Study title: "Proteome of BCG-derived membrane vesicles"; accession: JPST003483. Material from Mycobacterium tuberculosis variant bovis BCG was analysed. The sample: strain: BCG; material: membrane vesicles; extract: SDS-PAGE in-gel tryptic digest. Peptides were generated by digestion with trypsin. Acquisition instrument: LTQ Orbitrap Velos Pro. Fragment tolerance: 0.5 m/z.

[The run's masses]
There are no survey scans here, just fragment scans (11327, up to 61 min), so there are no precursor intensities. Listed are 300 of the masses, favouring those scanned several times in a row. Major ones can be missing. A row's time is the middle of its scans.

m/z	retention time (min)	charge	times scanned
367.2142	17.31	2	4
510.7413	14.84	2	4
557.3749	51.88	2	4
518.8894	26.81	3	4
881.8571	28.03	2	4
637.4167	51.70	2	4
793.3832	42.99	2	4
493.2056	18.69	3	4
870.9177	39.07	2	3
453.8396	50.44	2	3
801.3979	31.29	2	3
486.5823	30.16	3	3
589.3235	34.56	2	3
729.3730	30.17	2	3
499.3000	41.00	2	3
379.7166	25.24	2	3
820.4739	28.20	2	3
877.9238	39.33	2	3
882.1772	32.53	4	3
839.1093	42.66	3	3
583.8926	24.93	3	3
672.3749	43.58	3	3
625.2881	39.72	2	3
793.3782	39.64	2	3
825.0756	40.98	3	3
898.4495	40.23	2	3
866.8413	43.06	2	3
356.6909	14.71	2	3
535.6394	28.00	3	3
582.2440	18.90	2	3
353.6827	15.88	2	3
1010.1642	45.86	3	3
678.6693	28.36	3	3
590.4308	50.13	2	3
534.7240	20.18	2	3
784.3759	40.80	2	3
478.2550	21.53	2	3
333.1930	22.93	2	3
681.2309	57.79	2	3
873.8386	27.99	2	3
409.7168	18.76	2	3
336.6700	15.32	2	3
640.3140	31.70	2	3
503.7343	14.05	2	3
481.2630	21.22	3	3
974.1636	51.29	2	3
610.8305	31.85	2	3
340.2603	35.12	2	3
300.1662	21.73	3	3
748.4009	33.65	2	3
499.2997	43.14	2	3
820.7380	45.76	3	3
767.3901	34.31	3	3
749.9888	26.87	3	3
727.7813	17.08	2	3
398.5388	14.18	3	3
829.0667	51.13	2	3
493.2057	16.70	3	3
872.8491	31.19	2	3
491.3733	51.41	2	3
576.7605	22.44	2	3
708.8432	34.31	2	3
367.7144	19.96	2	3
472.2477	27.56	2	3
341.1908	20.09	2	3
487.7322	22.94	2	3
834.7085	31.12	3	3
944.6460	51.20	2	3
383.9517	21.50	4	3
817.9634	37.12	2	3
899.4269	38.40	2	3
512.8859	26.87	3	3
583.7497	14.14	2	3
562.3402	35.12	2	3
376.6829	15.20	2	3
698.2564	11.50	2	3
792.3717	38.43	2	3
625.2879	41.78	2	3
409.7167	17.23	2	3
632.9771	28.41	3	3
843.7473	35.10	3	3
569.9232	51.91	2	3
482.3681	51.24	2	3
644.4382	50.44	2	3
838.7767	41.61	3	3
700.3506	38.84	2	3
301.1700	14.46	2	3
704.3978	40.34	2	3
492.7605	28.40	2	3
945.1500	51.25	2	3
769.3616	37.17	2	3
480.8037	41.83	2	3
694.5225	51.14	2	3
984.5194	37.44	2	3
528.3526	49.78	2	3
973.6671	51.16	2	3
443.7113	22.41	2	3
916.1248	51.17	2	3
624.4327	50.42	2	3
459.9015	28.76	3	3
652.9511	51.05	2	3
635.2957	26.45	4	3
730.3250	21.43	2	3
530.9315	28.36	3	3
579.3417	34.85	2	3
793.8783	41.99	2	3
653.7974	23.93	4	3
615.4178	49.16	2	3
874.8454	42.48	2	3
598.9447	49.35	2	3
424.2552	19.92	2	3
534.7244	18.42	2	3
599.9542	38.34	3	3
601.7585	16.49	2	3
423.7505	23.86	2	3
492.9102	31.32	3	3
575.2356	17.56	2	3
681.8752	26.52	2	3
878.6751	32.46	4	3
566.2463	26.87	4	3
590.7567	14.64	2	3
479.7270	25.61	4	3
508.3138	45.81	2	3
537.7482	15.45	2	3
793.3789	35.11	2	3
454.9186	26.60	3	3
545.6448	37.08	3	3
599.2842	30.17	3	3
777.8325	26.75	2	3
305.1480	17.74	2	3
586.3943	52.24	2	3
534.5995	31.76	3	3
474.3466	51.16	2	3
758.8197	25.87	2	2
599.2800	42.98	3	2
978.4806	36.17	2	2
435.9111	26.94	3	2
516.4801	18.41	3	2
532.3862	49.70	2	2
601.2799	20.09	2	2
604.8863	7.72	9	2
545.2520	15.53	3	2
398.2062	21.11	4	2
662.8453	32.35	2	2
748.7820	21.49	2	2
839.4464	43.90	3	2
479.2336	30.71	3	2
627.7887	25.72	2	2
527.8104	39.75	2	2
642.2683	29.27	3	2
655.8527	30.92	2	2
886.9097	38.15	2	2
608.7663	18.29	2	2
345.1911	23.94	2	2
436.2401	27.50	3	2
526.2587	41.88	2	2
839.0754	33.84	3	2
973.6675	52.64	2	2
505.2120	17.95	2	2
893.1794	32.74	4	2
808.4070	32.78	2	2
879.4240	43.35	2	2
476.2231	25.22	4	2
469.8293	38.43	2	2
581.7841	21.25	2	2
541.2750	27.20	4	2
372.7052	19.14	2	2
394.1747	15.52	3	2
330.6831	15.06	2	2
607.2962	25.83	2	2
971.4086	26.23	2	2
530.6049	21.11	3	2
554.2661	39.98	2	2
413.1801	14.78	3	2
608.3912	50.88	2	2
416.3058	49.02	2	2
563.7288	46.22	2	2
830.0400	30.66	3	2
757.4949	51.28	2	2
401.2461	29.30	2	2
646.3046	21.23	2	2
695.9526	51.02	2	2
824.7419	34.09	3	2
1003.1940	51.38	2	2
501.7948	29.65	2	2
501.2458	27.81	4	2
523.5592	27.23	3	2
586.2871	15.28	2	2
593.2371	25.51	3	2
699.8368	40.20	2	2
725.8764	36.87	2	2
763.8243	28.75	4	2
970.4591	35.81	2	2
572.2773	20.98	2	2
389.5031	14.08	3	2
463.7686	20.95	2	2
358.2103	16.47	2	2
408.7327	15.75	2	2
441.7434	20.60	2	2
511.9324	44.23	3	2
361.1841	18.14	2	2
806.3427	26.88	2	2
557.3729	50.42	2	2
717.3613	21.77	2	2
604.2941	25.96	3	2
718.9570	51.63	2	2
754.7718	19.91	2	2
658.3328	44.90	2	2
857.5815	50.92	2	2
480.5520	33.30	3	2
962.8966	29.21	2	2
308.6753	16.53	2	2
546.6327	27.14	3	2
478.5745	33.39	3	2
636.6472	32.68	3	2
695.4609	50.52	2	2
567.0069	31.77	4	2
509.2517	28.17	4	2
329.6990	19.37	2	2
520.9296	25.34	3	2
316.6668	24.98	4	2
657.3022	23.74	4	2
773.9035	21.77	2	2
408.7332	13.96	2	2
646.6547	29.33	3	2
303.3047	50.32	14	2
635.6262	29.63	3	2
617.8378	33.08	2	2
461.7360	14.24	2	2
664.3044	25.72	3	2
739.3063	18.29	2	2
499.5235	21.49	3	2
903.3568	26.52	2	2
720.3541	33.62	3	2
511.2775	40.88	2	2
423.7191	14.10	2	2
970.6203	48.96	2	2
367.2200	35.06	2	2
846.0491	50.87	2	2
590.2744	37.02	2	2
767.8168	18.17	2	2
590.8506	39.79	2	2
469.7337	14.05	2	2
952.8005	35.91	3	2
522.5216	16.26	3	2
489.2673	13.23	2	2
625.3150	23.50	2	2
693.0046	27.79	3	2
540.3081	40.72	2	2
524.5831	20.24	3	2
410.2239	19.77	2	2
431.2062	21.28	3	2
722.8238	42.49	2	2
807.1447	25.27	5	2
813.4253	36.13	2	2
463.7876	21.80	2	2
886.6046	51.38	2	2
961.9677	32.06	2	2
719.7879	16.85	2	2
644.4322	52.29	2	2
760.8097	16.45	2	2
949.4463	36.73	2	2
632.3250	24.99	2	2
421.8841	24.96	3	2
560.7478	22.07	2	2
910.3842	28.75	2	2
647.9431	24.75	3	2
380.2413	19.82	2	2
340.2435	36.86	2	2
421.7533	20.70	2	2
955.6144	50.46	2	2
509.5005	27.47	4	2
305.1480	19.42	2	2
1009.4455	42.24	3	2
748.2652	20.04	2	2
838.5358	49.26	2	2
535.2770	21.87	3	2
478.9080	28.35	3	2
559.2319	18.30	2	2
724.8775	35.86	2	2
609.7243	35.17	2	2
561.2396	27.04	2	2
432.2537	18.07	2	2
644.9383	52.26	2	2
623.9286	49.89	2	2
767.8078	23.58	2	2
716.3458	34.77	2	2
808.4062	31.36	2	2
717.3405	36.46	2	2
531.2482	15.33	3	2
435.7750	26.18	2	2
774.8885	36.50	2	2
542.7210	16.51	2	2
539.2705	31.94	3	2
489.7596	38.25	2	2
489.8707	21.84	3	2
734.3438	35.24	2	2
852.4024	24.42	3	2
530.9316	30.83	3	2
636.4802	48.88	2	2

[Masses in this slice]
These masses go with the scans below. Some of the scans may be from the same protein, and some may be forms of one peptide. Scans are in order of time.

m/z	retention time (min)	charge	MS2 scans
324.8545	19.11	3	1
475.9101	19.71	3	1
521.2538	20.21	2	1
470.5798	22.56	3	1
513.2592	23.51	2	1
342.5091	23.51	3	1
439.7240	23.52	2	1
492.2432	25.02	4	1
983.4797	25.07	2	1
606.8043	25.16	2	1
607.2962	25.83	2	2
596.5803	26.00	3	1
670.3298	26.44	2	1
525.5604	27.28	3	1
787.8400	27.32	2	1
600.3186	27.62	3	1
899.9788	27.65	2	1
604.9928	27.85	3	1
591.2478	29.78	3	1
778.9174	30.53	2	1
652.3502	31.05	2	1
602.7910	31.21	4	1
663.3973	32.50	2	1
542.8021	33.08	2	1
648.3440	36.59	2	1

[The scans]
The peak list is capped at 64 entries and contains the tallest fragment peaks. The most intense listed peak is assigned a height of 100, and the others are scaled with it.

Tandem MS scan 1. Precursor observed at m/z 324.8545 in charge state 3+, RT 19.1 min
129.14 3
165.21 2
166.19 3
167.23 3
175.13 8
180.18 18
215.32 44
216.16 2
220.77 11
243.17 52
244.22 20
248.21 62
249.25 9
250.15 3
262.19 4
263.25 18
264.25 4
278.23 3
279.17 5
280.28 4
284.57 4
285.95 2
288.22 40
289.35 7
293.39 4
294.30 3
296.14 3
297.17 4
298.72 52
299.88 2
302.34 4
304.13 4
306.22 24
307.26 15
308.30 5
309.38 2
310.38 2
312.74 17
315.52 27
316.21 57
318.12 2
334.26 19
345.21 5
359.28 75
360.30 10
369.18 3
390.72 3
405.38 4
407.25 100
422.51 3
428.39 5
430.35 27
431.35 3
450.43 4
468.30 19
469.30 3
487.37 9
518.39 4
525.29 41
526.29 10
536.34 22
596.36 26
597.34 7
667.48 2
Candidate: EKEVGAALR
Conf.: almost certain
Alternatives: none found
Peaks accounted for:
| m/z | ion |
|---|---|
| 175.13 | y1 |
| 180.18 | y3^2+ |
| 263.25 | b5-H2O^2+ |
| 288.22 | y2 |
| 298.72 | b6-H2O^2+ |
| 334.26 | b7-H2O^2+ |
| 359.28 | y3 |
| 360.30 | y3 isotope |
| 430.35 | y4 |
| 431.35 | y4 isotope |
| 468.30 | b4-H2O |
| 469.30 | b4-H2O isotope |
| 487.37 | y5 |
| 596.36 | b6-H2O |
| 597.34 | b6-H2O isotope |

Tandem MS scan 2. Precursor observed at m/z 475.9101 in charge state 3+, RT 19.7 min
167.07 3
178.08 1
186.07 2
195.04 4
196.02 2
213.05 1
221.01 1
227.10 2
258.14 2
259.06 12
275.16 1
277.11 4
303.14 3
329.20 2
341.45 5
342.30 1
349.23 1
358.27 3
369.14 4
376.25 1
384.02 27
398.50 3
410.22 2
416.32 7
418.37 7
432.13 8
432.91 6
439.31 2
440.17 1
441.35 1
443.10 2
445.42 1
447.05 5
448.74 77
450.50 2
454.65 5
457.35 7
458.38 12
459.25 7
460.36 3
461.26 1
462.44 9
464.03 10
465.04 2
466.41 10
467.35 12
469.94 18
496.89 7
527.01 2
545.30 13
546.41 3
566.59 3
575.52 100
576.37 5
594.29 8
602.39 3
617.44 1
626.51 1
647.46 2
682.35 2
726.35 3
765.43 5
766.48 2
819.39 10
Candidate: EM[+15.9949]PEKLHELQR
Conf.: almost certain
Alternatives: none found
Peaks accounted for:
| m/z | ion |
|---|---|
| 259.06 | b2-H2O |
| 277.11 | b2 |
| 303.14 | y2 |
| 384.02 | y9^3+ |
| 416.32 | y3 |
| 432.13 | b7-H2O^2+ |
| 462.44 | y7^2+ |
| 469.94 | precursor-H2O^3+ |
| 545.30 | y4 |
| 546.41 | y4 isotope |
| 575.52 | y9^2+ |
| 682.35 | y5 |
| 726.35 | b6-H2O |

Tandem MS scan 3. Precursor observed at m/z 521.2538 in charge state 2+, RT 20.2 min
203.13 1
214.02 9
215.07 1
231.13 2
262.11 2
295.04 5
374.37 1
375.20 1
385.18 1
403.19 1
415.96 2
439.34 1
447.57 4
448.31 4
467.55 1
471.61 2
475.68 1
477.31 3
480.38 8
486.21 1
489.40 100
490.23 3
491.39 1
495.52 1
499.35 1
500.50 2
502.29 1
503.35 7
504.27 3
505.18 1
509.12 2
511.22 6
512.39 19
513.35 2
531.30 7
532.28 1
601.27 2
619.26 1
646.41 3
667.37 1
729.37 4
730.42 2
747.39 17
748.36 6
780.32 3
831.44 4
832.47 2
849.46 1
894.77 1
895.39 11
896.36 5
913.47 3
Candidate: FM[+15.9949]TDRLDK
Conf.: almost certain
Alternatives: none found
Peaks accounted for:
| m/z | ion |
|---|---|
| 295.04 | b2 |
| 511.22 | b4 |
| 512.39 | precursor-H2O^2+ |
| 531.30 | y4 |
| 532.28 | y4 isotope |
| 646.41 | y5 |
| 729.37 | y6-H2O |
| 747.39 | y6 |
| 748.36 | y6 isotope |
| 780.32 | b6 |
| 895.39 | b7 |
| 896.36 | b7 isotope |

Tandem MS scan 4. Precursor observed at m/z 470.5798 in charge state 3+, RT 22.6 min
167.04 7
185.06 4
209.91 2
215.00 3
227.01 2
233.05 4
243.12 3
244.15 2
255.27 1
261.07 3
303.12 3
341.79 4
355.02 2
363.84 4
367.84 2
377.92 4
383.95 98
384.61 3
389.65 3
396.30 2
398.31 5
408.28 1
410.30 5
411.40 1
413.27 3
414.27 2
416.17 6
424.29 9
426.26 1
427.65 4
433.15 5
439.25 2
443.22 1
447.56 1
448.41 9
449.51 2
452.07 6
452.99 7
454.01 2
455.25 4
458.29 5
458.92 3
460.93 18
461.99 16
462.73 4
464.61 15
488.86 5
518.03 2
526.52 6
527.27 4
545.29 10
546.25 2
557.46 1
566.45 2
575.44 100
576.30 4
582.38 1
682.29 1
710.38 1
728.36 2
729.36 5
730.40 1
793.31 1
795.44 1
Compared with scan 2, the neutral mass is about 15.99 Da lighter. Recurring here: that scan's y2, y3, y4, y9^2+ and y9^3+. Shifted by that mass: scan 2's b2 to 261.07.
Candidate: EMPEKLHELQR
Conf.: almost certain
Alternatives: none found
Peaks accounted for:
| m/z | ion |
|---|---|
| 233.05 | a2 |
| 243.12 | b2-H2O |
| 261.07 | b2 |
| 303.12 | y2 |
| 341.79 | y5^2+ |
| 383.95 | y9^3+ |
| 416.17 | y3 |
| 424.29 | b7-H2O^2+ |
| 464.61 | precursor-H2O^3+ |
| 545.29 | y4 |
| 546.25 | y4 isotope |
| 575.44 | y9^2+ |

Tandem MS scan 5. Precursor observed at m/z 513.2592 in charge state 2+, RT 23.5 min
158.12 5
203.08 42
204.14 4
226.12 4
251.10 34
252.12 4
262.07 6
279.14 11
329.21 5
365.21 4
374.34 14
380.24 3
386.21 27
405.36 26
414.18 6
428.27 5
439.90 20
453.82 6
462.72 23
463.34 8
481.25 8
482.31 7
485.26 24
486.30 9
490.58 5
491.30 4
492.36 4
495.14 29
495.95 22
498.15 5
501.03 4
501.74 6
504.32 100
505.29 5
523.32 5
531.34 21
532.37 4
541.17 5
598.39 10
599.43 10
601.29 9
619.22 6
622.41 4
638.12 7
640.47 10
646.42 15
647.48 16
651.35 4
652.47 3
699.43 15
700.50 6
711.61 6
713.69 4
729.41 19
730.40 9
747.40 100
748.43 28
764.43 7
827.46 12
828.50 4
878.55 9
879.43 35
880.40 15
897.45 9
Compared with scan 3, this peptide measures about 15.99 Da lighter. Shared peaks include scan 3's y4, y5 and y6. Shifted by that mass: that scan's b2 to 279.14, b4 to 495.14, b6 to 764.43, b7 to 879.43.
Candidate: FMTDRLDK
Conf.: almost certain
Alternatives: none found
Peaks accounted for:
| m/z | ion |
|---|---|
| 251.10 | a2 |
| 279.14 | b2 |
| 374.34 | y6^2+ |
| 380.24 | b3 |
| 439.90 | y7^2+ |
| 495.14 | b4 |
| 504.32 | precursor-H2O^2+ |
| 531.34 | y4 |
| 532.37 | y4 isotope |
| 646.42 | y5 |
| 651.35 | b5 |
| 729.41 | y6-H2O |
| 747.40 | y6 |
| 748.43 | y6 isotope |
| 764.43 | b6 |
| 878.55 | y7 |
| 879.43 | b7 |
| 880.40 | b7 isotope |

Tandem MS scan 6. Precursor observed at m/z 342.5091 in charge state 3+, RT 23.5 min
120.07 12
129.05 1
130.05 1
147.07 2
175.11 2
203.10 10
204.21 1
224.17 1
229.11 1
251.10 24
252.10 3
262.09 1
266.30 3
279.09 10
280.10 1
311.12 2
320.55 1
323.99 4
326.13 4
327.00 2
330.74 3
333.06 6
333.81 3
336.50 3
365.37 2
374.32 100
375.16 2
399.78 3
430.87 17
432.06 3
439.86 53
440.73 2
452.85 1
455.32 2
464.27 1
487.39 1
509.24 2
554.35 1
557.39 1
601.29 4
Same neutral mass as scan 5, in a different charge state and at about the same time. The peaks in common include scan 5's b2, y6^2+ and y7^2+.
Candidate: FMTDRLDK
Conf.: almost certain
Alternatives: none found
Peaks accounted for:
| m/z | ion |
|---|---|
| 120.07 | immonium F |
| 251.10 | a2 |
| 266.30 | y4^2+ |
| 279.09 | b2 |
| 323.99 | y5^2+ |
| 326.13 | b5^2+ |
| 374.32 | y6^2+ |
| 430.87 | y7-H2O^2+ |
| 439.86 | y7^2+ |

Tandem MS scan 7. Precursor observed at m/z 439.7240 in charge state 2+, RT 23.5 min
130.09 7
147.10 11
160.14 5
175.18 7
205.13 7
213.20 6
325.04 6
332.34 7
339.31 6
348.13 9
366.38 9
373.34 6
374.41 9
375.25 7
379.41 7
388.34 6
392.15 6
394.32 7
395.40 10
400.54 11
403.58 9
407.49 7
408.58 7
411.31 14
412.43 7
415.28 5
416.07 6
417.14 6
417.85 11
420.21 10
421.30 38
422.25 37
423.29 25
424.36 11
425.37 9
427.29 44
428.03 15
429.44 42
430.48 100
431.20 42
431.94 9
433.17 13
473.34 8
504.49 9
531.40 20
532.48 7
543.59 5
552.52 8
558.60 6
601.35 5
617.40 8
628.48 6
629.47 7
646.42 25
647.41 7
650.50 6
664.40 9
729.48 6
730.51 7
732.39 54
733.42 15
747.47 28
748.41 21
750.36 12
Compared with scan 5, this peptide measures about 147.07 Da lighter. The peaks in common include scan 5's y4, y5, y6 and y6^2+. Moved by the same mass: that scan's b4 to 348.13 (b3 here), b6 to 617.40 (b5 here), b7 to 732.39 (b6 here).
Candidate: MTDRLDK
Conf.: highly likely
Alternatives: none found
Peaks accounted for:
| m/z | ion |
|---|---|
| 130.09 | y1-NH3 |
| 147.10 | y1 |
| 205.13 | a2 |
| 348.13 | b3 |
| 374.41 | y6^2+ |
| 375.25 | y3 |
| 430.48 | precursor-H2O^2+ |
| 531.40 | y4 |
| 532.48 | y4 isotope |
| 617.40 | b5 |
| 628.48 | y5-H2O |
| 629.47 | y5-NH3 |
| 646.42 | y5 |
| 647.41 | y5 isotope |
| 729.48 | y6-H2O |
| 730.51 | y6-NH3 |
| 732.39 | b6 |
| 733.42 | b6 isotope |
| 747.47 | y6 |

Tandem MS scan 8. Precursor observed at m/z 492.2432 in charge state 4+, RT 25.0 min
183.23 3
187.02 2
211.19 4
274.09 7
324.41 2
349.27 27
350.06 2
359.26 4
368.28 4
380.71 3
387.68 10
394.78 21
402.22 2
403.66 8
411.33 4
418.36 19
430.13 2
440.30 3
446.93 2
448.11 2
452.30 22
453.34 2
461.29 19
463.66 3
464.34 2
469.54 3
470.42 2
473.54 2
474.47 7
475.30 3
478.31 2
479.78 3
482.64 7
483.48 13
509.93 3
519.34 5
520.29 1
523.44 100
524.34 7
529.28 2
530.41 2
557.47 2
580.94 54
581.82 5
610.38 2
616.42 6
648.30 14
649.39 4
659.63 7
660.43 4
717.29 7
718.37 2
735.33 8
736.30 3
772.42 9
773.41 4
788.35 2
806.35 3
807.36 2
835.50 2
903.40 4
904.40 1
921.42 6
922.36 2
Candidate: HFYAESADPLPAGAHQVR
Conf.: almost certain
Alternatives: none found
Peaks accounted for:
| m/z | ion |
|---|---|
| 349.27 | y10^3+ |
| 368.28 | b6^2+ |
| 387.68 | y11^3+ |
| 394.78 | b7-H2O^2+ |
| 403.66 | b7^2+ |
| 418.36 | y8^2+ |
| 452.30 | b8-H2O^2+ |
| 461.29 | b8^2+ |
| 483.48 | y14^3+ |
| 509.93 | b9^2+ |
| 519.34 | b4 |
| 520.29 | b4 isotope |
| 523.44 | y10^2+ |
| 580.94 | y11^2+ |
| 616.42 | y12^2+ |
| 648.30 | b5 |
| 717.29 | b6-H2O |
| 718.37 | b6-H2O isotope |
| 735.33 | b6 |
| 736.30 | b6 isotope |
| 806.35 | b7 |
| 807.36 | b7 isotope |
| 835.50 | y8 |
| 903.40 | b8-H2O |
| 904.40 | b8-H2O isotope |
| 921.42 | b8 |
| 922.36 | b8 isotope |

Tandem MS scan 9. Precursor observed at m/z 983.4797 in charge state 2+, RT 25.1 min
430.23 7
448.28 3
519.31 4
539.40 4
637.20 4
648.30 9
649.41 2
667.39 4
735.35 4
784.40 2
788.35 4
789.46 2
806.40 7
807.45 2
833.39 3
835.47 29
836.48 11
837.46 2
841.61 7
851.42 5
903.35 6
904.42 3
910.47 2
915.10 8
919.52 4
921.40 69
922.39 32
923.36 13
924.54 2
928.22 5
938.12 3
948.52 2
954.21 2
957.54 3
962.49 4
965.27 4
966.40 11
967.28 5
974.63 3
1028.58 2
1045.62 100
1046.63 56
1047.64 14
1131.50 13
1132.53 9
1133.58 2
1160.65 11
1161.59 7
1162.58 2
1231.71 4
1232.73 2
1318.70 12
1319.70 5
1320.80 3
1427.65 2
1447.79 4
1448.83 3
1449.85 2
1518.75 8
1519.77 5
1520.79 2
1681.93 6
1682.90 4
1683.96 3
Same neutral mass as scan 8, at another charge and at about the same time. The peaks in common include scan 8's b4, b5, b6, b7, b8 and y8.
Candidate: HFYAESADPLPAGAHQVR
Conf.: almost certain
Alternatives: none found
Peaks accounted for:
| m/z | ion |
|---|---|
| 430.23 | b3-H2O |
| 448.28 | b3 |
| 519.31 | b4 |
| 539.40 | y4 |
| 648.30 | b5 |
| 667.39 | y6 |
| 735.35 | b6 |
| 788.35 | b7-H2O |
| 806.40 | b7 |
| 807.45 | b7 isotope |
| 835.47 | y8 |
| 836.48 | y8 isotope |
| 841.61 | y16^2+ |
| 903.35 | b8-H2O |
| 915.10 | y17^2+ |
| 921.40 | b8 |
| 922.39 | b8 isotope |
| 948.52 | y9 |
| 974.63 | precursor-H2O^2+ |
| 1028.58 | y10-NH3 |
| 1045.62 | y10 |
| 1046.63 | y10 isotope |
| 1131.50 | b10 |
| 1132.53 | b10 isotope |
| 1160.65 | y11 |
| 1161.59 | y11 isotope |
| 1231.71 | y12 |
| 1232.73 | y12 isotope |
| 1318.70 | y13 |
| 1319.70 | y13 isotope |
| 1427.65 | b14 |
| 1447.79 | y14 |
| 1448.83 | y14 isotope |
| 1518.75 | y15 |
| 1519.77 | y15 isotope |
| 1681.93 | y16 |
| 1682.90 | y16 isotope |

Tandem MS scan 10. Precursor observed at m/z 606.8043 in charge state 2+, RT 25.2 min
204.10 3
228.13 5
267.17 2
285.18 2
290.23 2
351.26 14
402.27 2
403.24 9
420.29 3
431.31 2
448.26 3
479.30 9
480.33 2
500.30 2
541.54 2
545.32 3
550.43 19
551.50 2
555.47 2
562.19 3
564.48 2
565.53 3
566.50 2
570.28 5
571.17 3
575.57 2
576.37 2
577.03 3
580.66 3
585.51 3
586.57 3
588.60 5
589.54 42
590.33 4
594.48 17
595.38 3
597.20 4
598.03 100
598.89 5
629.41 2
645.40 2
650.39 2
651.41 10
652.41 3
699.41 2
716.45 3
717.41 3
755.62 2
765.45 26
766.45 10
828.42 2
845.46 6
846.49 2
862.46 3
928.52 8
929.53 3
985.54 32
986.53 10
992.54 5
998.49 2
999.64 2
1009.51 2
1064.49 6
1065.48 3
Candidate: LNGYNTAQFGK
Conf.: almost certain
Alternatives: none found
Peaks accounted for:
| m/z | ion |
|---|---|
| 204.10 | y2 |
| 228.13 | b2 |
| 267.17 | b3-H2O |
| 285.18 | b3 |
| 351.26 | y3 |
| 420.29 | a4 |
| 431.31 | b4-NH3 |
| 448.26 | b4 |
| 479.30 | y4 |
| 480.33 | y4 isotope |
| 545.32 | b5-NH3 |
| 550.43 | y5 or y10^2+ |
| 598.03 | precursor-H2O^2+ |
| 645.40 | b6-H2O |
| 651.41 | y6 |
| 652.41 | y6 isotope |
| 716.45 | b7-H2O |
| 765.45 | y7 |
| 766.45 | y7 isotope |
| 845.46 | b8-NH3 |
| 846.49 | b8-NH3 isotope |
| 862.46 | b8 |
| 928.52 | y8 |
| 929.53 | y8 isotope |
| 985.54 | y9 |
| 986.53 | y9 isotope |
| 992.54 | b9-NH3 |
| 1009.51 | b9 |

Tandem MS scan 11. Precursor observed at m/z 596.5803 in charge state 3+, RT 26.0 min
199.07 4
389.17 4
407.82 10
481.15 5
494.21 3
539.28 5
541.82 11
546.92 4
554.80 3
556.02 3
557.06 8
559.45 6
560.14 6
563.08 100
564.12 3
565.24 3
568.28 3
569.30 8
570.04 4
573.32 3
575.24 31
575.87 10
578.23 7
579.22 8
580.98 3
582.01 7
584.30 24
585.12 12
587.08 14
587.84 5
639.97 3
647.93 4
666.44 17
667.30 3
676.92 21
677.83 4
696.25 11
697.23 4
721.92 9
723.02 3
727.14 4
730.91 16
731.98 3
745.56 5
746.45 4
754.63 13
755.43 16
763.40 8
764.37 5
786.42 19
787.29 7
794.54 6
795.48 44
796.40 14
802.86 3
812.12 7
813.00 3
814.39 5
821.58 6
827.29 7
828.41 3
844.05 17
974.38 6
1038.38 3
Candidate: TPEEGYHFMADM[+15.9949]TDK
Conf.: highly likely
Alternatives: TPEEGYHFM[+15.9949]ADMTDK (less likely)
The doubt is over which residue is modified.
Peaks accounted for (best match):
| m/z | ion |
|---|---|
| 199.07 | b2 |
| 407.82 | b7^2+ |
| 546.92 | b9^2+ |
| 563.08 | y14^3+ |
| 639.97 | b11^2+ |
| 666.44 | y11^2+ |
| 696.25 | y6 |
| 697.23 | y6 isotope |
| 721.92 | y12-H2O^2+ |
| 730.91 | y12^2+ |
| 795.48 | y13^2+ |
| 814.39 | b7 |
| 827.29 | y7 |
| 828.41 | y7 isotope |
| 844.05 | y14^2+ |
| 974.38 | y8 |

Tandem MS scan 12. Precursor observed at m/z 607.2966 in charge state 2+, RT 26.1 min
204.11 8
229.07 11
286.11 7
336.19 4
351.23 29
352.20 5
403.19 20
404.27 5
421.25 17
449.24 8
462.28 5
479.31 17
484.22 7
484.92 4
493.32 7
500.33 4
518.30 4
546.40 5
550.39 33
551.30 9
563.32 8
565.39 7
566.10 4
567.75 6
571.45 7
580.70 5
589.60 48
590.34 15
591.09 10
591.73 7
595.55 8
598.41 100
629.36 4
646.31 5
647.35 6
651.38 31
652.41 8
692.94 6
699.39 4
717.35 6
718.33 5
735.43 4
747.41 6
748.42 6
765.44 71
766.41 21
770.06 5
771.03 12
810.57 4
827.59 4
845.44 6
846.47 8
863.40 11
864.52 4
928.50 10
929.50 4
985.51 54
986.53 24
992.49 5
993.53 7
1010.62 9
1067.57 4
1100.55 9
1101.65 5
Compared with scan 10, the neutral mass is about 0.98 Da heavier. Recurring here: scan 10's y2, y3, y4, y6, y7, y8 and y9.
Candidate: LN[+0.9840]GYNTAQFGK
Conf.: almost certain
Alternatives: none found
Peaks accounted for:
| m/z | ion |
|---|---|
| 204.11 | y2 |
| 229.07 | b2 |
| 286.11 | b3 |
| 351.23 | y3 |
| 352.20 | y3 isotope |
| 421.25 | a4 |
| 449.24 | b4 |
| 462.28 | y4-NH3 |
| 479.31 | y4 |
| 493.32 | y9^2+ |
| 550.39 | y5 |
| 551.30 | y5 isotope |
| 563.32 | b5 |
| 598.41 | precursor-H2O^2+ |
| 646.31 | b6-H2O |
| 647.35 | b6-NH3 |
| 651.38 | y6 |
| 652.41 | y6 isotope |
| 717.35 | b7-H2O |
| 735.43 | b7 |
| 747.41 | y7-H2O |
| 748.42 | y7-NH3 |
| 765.44 | y7 |
| 766.41 | y7 isotope |
| 845.44 | b8-H2O |
| 846.47 | b8-NH3 |
| 863.40 | b8 |
| 864.52 | b8 isotope |
| 928.50 | y8 |
| 929.50 | y8 isotope |
| 985.51 | y9 |
| 986.53 | y9 isotope |
| 992.49 | b9-H2O |
| 993.53 | b9-NH3 |
| 1010.62 | b9 |
| 1067.57 | b10 |
| 1100.55 | y10 |
| 1101.65 | y10 isotope |

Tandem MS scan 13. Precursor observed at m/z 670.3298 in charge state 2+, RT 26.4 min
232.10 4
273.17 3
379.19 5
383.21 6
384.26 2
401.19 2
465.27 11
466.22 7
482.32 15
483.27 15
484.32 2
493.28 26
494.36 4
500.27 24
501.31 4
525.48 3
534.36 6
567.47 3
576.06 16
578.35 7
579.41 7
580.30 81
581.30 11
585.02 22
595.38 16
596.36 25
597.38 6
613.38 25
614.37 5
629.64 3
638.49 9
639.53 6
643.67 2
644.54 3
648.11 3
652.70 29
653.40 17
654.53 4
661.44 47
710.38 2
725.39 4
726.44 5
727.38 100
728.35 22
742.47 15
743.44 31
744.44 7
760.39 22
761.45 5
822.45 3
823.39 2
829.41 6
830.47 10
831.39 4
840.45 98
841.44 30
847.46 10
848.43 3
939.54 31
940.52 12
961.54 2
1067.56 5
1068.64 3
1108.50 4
Candidate: GNTQVLFSNM[+15.9949]GR
Conf.: almost certain
Alternatives: none found
Peaks accounted for:
| m/z | ion |
|---|---|
| 232.10 | y2 |
| 273.17 | b3 |
| 379.19 | y3 |
| 383.21 | b4-H2O |
| 401.19 | b4 |
| 482.32 | b5-H2O |
| 493.28 | y4 |
| 494.36 | y4 isotope |
| 500.27 | b5 |
| 501.31 | b5 isotope |
| 534.36 | y9^2+ |
| 576.06 | y10-H2O^2+ |
| 580.30 | y5 |
| 581.30 | y5 isotope |
| 585.02 | y10^2+ |
| 595.38 | b6-H2O |
| 596.36 | b6-NH3 |
| 597.38 | b6-NH3 isotope |
| 613.38 | b6 |
| 614.37 | b6 isotope |
| 661.44 | precursor-H2O^2+ |
| 710.38 | y6-NH3 |
| 727.38 | y6 |
| 728.35 | y6 isotope |
| 742.47 | b7-H2O |
| 743.44 | b7-NH3 |
| 744.44 | b7-NH3 isotope |
| 760.39 | b7 |
| 761.45 | b7 isotope |
| 822.45 | y7-H2O |
| 829.41 | b8-H2O |
| 830.47 | b8-NH3 |
| 831.39 | b8-NH3 isotope |
| 840.45 | y7 |
| 841.44 | y7 isotope |
| 847.46 | b8 |
| 848.43 | b8 isotope |
| 939.54 | y8 |
| 940.52 | y8 isotope |
| 961.54 | b9 |
| 1067.56 | y9 |
| 1068.64 | y9 isotope |
| 1108.50 | b10 |

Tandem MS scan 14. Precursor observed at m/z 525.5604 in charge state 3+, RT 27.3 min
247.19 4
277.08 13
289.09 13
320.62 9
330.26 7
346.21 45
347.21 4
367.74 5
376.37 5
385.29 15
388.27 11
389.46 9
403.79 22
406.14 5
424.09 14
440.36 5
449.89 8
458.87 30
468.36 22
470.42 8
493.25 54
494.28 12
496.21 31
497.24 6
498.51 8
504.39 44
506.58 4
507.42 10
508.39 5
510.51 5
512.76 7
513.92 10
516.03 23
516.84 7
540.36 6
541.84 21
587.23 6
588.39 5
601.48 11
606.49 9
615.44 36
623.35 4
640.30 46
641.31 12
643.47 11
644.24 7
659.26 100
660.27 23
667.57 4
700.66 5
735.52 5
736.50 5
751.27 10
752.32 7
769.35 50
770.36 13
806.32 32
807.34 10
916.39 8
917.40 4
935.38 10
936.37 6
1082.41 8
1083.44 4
Candidate: HETQYFEM[+15.9949]FGNR
Conf.: almost certain
Alternatives: none found
Peaks accounted for:
| m/z | ion |
|---|---|
| 247.19 | y4^2+ |
| 289.09 | y2 |
| 320.62 | y5^2+ |
| 330.26 | b5^2+ |
| 346.21 | y3 |
| 385.29 | y6^2+ |
| 403.79 | b6^2+ |
| 458.87 | y7^2+ |
| 468.36 | b7^2+ |
| 493.25 | y4 |
| 494.28 | y4 isotope |
| 496.21 | b4 |
| 497.24 | b4 isotope |
| 540.36 | y8^2+ |
| 541.84 | b8^2+ |
| 606.49 | b9-H2O^2+ |
| 615.44 | b9^2+ |
| 623.35 | y5-NH3 |
| 640.30 | y5 |
| 659.26 | b5 |
| 660.27 | b5 isotope |
| 751.27 | y6-H2O |
| 769.35 | y6 |
| 770.36 | y6 isotope |
| 806.32 | b6 |
| 807.34 | b6 isotope |
| 916.39 | y7 |
| 935.38 | b7 |
| 936.37 | b7 isotope |
| 1082.41 | b8 |
| 1083.44 | b8 isotope |

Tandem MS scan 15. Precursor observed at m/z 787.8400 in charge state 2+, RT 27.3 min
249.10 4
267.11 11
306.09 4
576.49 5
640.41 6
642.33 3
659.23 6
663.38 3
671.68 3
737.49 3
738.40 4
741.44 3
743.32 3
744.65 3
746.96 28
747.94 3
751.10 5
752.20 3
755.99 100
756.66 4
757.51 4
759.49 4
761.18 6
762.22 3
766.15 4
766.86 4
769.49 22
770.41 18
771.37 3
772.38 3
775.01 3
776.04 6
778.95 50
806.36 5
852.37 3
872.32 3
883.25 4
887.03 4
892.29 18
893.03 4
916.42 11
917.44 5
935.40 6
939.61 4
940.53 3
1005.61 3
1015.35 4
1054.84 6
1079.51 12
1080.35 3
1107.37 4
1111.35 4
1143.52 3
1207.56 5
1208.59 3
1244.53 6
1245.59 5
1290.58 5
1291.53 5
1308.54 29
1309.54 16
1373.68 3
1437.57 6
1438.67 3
The same neutral mass as scan 14, at another charge and at about the same time. Shared peaks include that scan's b5, b6, b7, y5, y6 and y7.
Candidate: HETQYFEM[+15.9949]FGNR
Conf.: almost certain
Alternatives: none found
Peaks accounted for:
| m/z | ion |
|---|---|
| 249.10 | b2-H2O |
| 267.11 | b2 |
| 640.41 | y5 |
| 642.33 | b5-NH3 |
| 659.23 | b5 |
| 769.49 | y6 |
| 778.95 | precursor-H2O^2+ |
| 806.36 | b6 |
| 916.42 | y7 |
| 935.40 | b7 |
| 1079.51 | y8 |
| 1080.35 | y8 isotope |
| 1207.56 | y9 |
| 1208.59 | y9 isotope |
| 1290.58 | y10-H2O |
| 1291.53 | y10-NH3 |
| 1308.54 | y10 |
| 1309.54 | y10 isotope |
| 1437.57 | y11 |
| 1438.67 | y11 isotope |

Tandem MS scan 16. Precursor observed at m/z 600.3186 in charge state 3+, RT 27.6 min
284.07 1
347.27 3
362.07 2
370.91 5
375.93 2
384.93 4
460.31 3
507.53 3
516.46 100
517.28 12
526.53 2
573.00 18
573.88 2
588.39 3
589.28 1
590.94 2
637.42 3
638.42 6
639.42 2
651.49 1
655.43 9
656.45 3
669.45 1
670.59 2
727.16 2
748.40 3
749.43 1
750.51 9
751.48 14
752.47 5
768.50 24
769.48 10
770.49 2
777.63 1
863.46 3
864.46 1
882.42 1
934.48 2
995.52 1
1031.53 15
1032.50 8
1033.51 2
Candidate: QKELGVIPADC[+57.0215]QLTAR
Conf.: almost certain
Alternatives: none found
Peaks accounted for:
| m/z | ion |
|---|---|
| 347.27 | y3 |
| 384.93 | b7^2+ |
| 460.31 | y4 |
| 516.46 | y9^2+ |
| 573.00 | y10^2+ |
| 588.39 | y5 |
| 589.28 | y5 isotope |
| 637.42 | b6-H2O |
| 638.42 | b6-NH3 |
| 639.42 | b6-NH3 isotope |
| 655.43 | b6 |
| 656.45 | b6 isotope |
| 670.59 | b12^2+ |
| 727.16 | b13^2+ |
| 748.40 | y6 |
| 749.43 | y6 isotope |
| 750.51 | b7-H2O |
| 751.48 | b7-NH3 |
| 752.47 | b7-NH3 isotope |
| 768.50 | b7 |
| 769.48 | b7 isotope |
| 863.46 | y7 |
| 864.46 | y7 isotope |
| 934.48 | y8 |
| 1031.53 | y9 |
| 1032.50 | y9 isotope |

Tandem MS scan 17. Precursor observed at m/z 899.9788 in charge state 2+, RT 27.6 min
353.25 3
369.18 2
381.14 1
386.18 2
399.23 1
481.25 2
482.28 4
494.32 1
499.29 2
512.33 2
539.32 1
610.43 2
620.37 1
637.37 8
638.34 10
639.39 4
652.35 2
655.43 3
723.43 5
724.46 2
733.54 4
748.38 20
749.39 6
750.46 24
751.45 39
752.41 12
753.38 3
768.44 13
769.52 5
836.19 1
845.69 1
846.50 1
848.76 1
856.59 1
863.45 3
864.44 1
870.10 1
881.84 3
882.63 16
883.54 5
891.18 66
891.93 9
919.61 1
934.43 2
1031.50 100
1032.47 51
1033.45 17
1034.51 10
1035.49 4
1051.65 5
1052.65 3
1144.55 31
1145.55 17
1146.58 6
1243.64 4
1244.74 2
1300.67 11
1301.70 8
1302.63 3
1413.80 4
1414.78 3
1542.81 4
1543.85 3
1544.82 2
Same neutral mass as scan 16, at another charge and at about the same time. The peaks in common include that scan's b6, b7, y6, y7 and y9.
Candidate: QKELGVIPADC[+57.0215]QLTAR
Conf.: almost certain
Alternatives: none found
Peaks accounted for:
| m/z | ion |
|---|---|
| 369.18 | b3-NH3 |
| 386.18 | b3 |
| 481.25 | b4-H2O |
| 482.28 | b4-NH3 |
| 499.29 | b4 |
| 539.32 | b5-NH3 |
| 637.37 | b6-H2O |
| 638.34 | b6-NH3 |
| 639.39 | b6-NH3 isotope |
| 655.43 | b6 |
| 748.38 | y6 |
| 749.39 | y6 isotope |
| 750.46 | b7-H2O |
| 751.45 | b7-NH3 |
| 752.41 | b7-NH3 isotope |
| 768.44 | b7 |
| 769.52 | b7 isotope |
| 863.45 | y7 |
| 864.44 | y7 isotope |
| 891.18 | precursor-H2O^2+ |
| 1031.50 | y9 |
| 1032.47 | y9 isotope |
| 1051.65 | b10 |
| 1052.65 | b10 isotope |
| 1144.55 | y10 |
| 1145.55 | y10 isotope |
| 1243.64 | y11 |
| 1244.74 | y11 isotope |
| 1300.67 | y12 |
| 1301.70 | y12 isotope |
| 1413.80 | y13 |
| 1414.78 | y13 isotope |
| 1542.81 | y14 |
| 1543.85 | y14 isotope |

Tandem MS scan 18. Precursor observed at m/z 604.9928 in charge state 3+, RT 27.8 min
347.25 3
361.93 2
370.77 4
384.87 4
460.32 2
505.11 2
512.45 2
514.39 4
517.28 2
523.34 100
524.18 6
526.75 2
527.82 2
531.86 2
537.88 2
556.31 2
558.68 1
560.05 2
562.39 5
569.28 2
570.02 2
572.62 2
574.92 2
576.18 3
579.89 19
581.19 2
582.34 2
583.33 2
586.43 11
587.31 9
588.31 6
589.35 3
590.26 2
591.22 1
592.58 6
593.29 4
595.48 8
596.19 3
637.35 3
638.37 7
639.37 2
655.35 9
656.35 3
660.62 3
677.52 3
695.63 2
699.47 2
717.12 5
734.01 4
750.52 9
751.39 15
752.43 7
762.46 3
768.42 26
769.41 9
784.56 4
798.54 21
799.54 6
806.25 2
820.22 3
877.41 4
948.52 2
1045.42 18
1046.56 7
Candidate: not identified

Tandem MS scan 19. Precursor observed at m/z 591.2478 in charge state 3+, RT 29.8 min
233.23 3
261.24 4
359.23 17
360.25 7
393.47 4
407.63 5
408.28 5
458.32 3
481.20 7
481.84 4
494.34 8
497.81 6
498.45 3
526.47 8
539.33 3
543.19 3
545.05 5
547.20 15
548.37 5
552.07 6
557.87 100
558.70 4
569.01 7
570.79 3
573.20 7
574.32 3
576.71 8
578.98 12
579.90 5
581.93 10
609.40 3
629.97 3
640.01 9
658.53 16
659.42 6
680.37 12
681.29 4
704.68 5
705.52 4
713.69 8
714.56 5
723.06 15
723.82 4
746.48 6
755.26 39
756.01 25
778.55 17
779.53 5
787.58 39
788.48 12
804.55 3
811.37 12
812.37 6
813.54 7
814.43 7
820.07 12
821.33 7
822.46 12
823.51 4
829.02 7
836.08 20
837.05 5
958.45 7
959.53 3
Against scan 11, this peptide measures about 16.00 Da lighter. Shared peaks include scan 11's b9^2+ and b11^2+. Shifted by that mass, divided by the ion's charge: that scan's y6 to 680.37, y7 to 811.37, y8 to 958.45, y11^2+ to 658.53, y12^2+ to 723.06.
Candidate: TPEEGYHFMADMTDK
Conf.: almost certain
Alternatives: none found
Peaks accounted for:
| m/z | ion |
|---|---|
| 494.34 | y4 |
| 547.20 | b9^2+ |
| 557.87 | y14^3+ |
| 609.40 | y5 |
| 629.97 | y10^2+ |
| 640.01 | b11^2+ |
| 658.53 | y11^2+ |
| 680.37 | y6 |
| 681.29 | y6 isotope |
| 723.06 | y12^2+ |
| 756.01 | b13^2+ |
| 778.55 | y13-H2O^2+ |
| 787.58 | y13^2+ |
| 811.37 | y7 |
| 812.37 | y7 isotope |
| 813.54 | b14^2+ |
| 836.08 | y14^2+ |
| 958.45 | y8 |
| 959.53 | y8 isotope |

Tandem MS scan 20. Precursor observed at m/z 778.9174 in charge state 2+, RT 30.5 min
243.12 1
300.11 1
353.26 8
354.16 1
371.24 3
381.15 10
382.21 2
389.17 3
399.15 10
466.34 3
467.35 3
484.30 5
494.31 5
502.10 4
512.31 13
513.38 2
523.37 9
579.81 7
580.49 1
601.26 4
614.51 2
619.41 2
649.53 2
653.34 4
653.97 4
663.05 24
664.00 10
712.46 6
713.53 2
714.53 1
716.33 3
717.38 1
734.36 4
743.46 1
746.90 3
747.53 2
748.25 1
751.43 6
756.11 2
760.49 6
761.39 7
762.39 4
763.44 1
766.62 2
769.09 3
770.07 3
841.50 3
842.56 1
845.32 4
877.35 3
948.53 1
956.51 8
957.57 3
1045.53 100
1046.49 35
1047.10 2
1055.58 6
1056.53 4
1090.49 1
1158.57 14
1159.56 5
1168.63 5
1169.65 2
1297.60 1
Candidate: ELGVIPADC[+71.0371]QLTAR
Conf.: less likely
Alternatives: none found
Peaks accounted for:
| m/z | ion |
|---|---|
| 371.24 | a4 |
| 381.15 | b4-H2O |
| 382.21 | b4-H2O isotope |
| 399.15 | b4 |
| 484.30 | a5 |
| 494.31 | b5-H2O |
| 512.31 | b5 |
| 513.38 | b5 isotope |
| 523.37 | y9^2+ |
| 579.81 | y10^2+ |
| 877.35 | y7 |
| 1045.53 | y9 |
| 1046.49 | y9 isotope |
| 1158.57 | y10 |
| 1159.56 | y10 isotope |

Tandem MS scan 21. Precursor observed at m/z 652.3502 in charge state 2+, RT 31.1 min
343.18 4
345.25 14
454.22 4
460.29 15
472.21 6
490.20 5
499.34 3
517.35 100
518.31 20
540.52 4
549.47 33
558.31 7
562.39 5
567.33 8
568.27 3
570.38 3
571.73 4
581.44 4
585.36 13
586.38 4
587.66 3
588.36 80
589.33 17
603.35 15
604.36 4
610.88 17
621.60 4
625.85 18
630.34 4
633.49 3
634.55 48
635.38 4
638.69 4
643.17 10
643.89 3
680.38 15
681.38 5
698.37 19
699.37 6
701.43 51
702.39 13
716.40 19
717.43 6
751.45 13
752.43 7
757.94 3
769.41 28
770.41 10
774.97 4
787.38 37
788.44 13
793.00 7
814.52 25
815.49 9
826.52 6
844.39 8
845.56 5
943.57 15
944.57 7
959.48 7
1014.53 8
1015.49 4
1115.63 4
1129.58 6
Candidate: TSTAELLAGN[+0.9840]GLR
Conf.: almost certain
Alternatives: none found
Peaks accounted for:
| m/z | ion |
|---|---|
| 343.18 | b4-H2O |
| 345.25 | y3 |
| 460.29 | y4 |
| 472.21 | b5-H2O |
| 490.20 | b5 |
| 517.35 | y5 |
| 518.31 | y5 isotope |
| 549.47 | y11-H2O^2+ |
| 558.31 | y11^2+ |
| 570.38 | y6-H2O |
| 585.36 | b6-H2O |
| 586.38 | b6-H2O isotope |
| 588.36 | y6 |
| 589.33 | y6 isotope |
| 603.35 | b6 |
| 604.36 | b6 isotope |
| 698.37 | b7-H2O |
| 699.37 | b7-H2O isotope |
| 701.43 | y7 |
| 702.39 | y7 isotope |
| 716.40 | b7 |
| 717.43 | b7 isotope |
| 769.41 | b8-H2O |
| 770.41 | b8-H2O isotope |
| 787.38 | b8 |
| 788.44 | b8 isotope |
| 814.52 | y8 |
| 815.49 | y8 isotope |
| 826.52 | b9-H2O |
| 844.39 | b9 |
| 845.56 | b9 isotope |
| 943.57 | y9 |
| 944.57 | y9 isotope |
| 959.48 | b10 |
| 1014.53 | y10 |
| 1015.49 | y10 isotope |
| 1115.63 | y11 |
| 1129.58 | b12 |

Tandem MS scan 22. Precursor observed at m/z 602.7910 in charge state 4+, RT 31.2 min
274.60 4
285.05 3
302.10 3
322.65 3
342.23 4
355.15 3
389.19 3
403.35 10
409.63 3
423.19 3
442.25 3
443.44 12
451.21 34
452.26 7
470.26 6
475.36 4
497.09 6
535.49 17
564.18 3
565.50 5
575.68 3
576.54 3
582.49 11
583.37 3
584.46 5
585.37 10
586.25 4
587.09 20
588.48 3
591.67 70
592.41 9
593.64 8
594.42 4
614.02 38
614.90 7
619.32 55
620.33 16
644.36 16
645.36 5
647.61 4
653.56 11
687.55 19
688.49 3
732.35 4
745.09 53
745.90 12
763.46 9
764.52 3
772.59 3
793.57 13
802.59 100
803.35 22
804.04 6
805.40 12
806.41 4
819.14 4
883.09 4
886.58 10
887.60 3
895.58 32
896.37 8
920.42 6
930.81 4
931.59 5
Candidate: HAEIPAWDDM[+15.9949]PEDLKPVLC[+57.0215]R
Conf.: almost certain
Alternatives: none found
Peaks accounted for:
| m/z | ion |
|---|---|
| 403.35 | b7^2+ |
| 443.44 | y7^2+ |
| 451.21 | b4 |
| 452.26 | b4 isotope |
| 535.49 | y13^3+ |
| 591.67 | b10^2+ |
| 614.02 | y10^2+ |
| 619.32 | b6 |
| 620.33 | b6 isotope |
| 644.36 | y5 |
| 645.36 | y5 isotope |
| 653.56 | y16^3+ |
| 687.55 | y11^2+ |
| 745.09 | y12^2+ |
| 772.59 | y6 |
| 793.57 | y13-H2O^2+ |
| 802.59 | y13^2+ |
| 805.40 | b7 |
| 806.41 | b7 isotope |
| 883.09 | b15^2+ |
| 886.58 | y14-H2O^2+ |
| 895.58 | y14^2+ |
| 920.42 | b8 |

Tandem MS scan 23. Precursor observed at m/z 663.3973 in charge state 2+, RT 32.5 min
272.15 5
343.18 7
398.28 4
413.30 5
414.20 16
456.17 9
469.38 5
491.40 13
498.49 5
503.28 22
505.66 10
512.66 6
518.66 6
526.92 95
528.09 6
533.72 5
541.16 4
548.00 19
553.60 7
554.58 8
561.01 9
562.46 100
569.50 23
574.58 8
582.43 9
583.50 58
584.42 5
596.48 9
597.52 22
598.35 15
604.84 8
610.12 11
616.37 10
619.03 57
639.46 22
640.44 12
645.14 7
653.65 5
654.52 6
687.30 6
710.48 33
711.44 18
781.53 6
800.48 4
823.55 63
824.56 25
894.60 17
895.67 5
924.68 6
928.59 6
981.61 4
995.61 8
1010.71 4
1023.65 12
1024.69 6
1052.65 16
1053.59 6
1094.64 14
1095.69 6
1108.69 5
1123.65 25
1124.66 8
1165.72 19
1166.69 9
Candidate: IKGVQLAIAEAAAA
Conf.: almost certain
Alternatives: none found
Peaks accounted for:
| m/z | ion |
|---|---|
| 398.28 | b4 |
| 414.20 | y5-H2O |
| 498.49 | a5 |
| 503.28 | y6 |
| 548.00 | b11^2+ |
| 583.50 | b12^2+ |
| 616.37 | y7 |
| 619.03 | b13^2+ |
| 639.46 | b6 |
| 654.52 | precursor-H2O^2+ |
| 687.30 | y8 |
| 710.48 | b7 |
| 711.44 | b7 isotope |
| 800.48 | y9 |
| 823.55 | b8 |
| 824.56 | b8 isotope |
| 894.60 | b9 |
| 895.67 | b9 isotope |
| 928.59 | y10 |
| 995.61 | a10 |
| 1023.65 | b10 |
| 1024.69 | b10 isotope |
| 1094.64 | b11 |
| 1095.69 | b11 isotope |
| 1165.72 | b12 |
| 1166.69 | b12 isotope |

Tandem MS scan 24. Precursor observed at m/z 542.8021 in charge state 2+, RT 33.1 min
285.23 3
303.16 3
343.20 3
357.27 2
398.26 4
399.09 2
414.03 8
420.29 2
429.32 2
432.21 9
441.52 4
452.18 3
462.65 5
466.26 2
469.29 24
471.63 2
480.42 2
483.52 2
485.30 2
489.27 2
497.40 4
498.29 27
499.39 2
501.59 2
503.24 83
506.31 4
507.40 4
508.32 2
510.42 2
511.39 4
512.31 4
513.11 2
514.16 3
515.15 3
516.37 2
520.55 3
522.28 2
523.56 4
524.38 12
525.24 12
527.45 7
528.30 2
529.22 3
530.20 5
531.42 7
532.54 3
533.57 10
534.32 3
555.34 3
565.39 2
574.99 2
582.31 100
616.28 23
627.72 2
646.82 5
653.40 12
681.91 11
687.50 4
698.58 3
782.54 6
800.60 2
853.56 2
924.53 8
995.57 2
Compared with scan 23, the neutral mass is about 241.19 Da lighter. Recurring here: scan 23's y6, y7 and y8. Shifted by that mass: scan 23's b6 to 398.26 (b4 here), b7 to 469.29 (b5 here), b8 to 582.31 (b6 here), b9 to 653.40 (b7 here), b11 to 853.56 (b9 here).
Candidate: GVQLAIAEAAAA
Conf.: almost certain
Alternatives: none found
Peaks accounted for:
| m/z | ion |
|---|---|
| 303.16 | y4 |
| 398.26 | b4 |
| 432.21 | y5 |
| 452.18 | b5-NH3 |
| 469.29 | b5 |
| 485.30 | y6-H2O |
| 503.24 | y6 |
| 533.57 | precursor-H2O^2+ |
| 582.31 | b6 |
| 616.28 | y7 |
| 653.40 | b7 |
| 687.50 | y8 |
| 853.56 | b9 |
| 924.53 | b10 |
| 995.57 | b11 |

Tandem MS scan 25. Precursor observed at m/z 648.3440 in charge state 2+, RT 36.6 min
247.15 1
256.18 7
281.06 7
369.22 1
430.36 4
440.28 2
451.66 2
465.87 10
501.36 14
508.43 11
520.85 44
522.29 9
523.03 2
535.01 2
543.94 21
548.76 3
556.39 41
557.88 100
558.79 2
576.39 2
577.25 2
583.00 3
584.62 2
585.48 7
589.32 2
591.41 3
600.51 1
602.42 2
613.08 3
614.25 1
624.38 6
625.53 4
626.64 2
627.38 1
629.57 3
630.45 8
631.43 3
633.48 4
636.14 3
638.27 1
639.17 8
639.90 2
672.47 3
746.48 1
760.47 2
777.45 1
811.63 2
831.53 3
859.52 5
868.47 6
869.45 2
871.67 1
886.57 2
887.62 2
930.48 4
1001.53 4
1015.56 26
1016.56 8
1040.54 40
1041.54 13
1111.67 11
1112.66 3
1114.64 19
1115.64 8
Candidate: ALAPDRPFFVY
Conf.: almost certain
Alternatives: none found
Peaks accounted for:
| m/z | ion |
|---|---|
| 256.18 | b3 |
| 281.06 | y2 |
| 508.43 | b9^2+ |
| 520.85 | y8^2+ |
| 556.39 | y9^2+ |
| 557.88 | b10^2+ |
| 613.08 | y10^2+ |
| 624.38 | b6 |
| 639.17 | precursor-H2O^2+ |
| 672.47 | y5 |
| 868.47 | b8 |
| 869.45 | b8 isotope |
| 1015.56 | b9 |
| 1016.56 | b9 isotope |
| 1040.54 | y8 |
| 1041.54 | y8 isotope |
| 1111.67 | y9 |
| 1112.66 | y9 isotope |
| 1114.64 | b10 |
| 1115.64 | b10 isotope |

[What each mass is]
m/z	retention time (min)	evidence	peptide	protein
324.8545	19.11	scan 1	EKEVGAALR	pnp
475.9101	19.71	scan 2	EM[+15.9949]PEKLHELQR	atsD
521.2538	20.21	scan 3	FM[+15.9949]TDRLDK	atsD
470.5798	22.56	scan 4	EMPEKLHELQR	atsD
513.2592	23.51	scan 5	FMTDRLDK	atsD
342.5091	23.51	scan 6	FMTDRLDK	atsD
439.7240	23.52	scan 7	MTDRLDK	atsD
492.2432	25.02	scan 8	HFYAESADPLPAGAHQVR	atsD
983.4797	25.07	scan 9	HFYAESADPLPAGAHQVR	atsD
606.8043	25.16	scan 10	LNGYNTAQFGK	atsD
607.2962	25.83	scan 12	LN[+0.9840]GYNTAQFGK	atsD
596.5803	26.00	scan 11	TPEEGYHFMADM[+15.9949]TDK (site uncertain)	atsD
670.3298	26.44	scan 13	GNTQVLFSNM[+15.9949]GR	atsD
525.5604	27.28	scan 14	HETQYFEM[+15.9949]FGNR	atsD
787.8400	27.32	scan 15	HETQYFEM[+15.9949]FGNR	atsD
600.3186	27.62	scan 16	QKELGVIPADC[+57.0215]QLTAR	atsD
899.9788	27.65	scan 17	QKELGVIPADC[+57.0215]QLTAR	atsD
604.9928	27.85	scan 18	unknown	-
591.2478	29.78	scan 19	TPEEGYHFMADMTDK	atsD
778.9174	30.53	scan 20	ELGVIPADC[+71.0371]QLTAR (only a guess)	atsD, if the peptide is right
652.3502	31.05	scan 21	TSTAELLAGN[+0.9840]GLR	atsD
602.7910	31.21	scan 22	HAEIPAWDDM[+15.9949]PEDLKPVLC[+57.0215]R	atsD
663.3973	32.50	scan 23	IKGVQLAIAEAAAA	atsD
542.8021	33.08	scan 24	GVQLAIAEAAAA	atsD
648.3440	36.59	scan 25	ALAPDRPFFVY	atsD

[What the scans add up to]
- Scans 2, 3, 4, 5, 6, 7, 8, 9, 10, 11, 12, 13, 14, 15, 16, 17, 19, 21, 22, 23, 24 and 25: 14 peptides of Possible arylsulfatase AtsD (Aryl-sulfate sulphohydrolase) (Arylsulphatase) (atsD, I6XVW9). These scans cover residues 67-79, 137-147, 202-216, 226-236, 275-310, 380-387, 492-503, 553-563, 598-609, 670-687 and 756-769 of its 787 residues. Scan 20 may belong here too.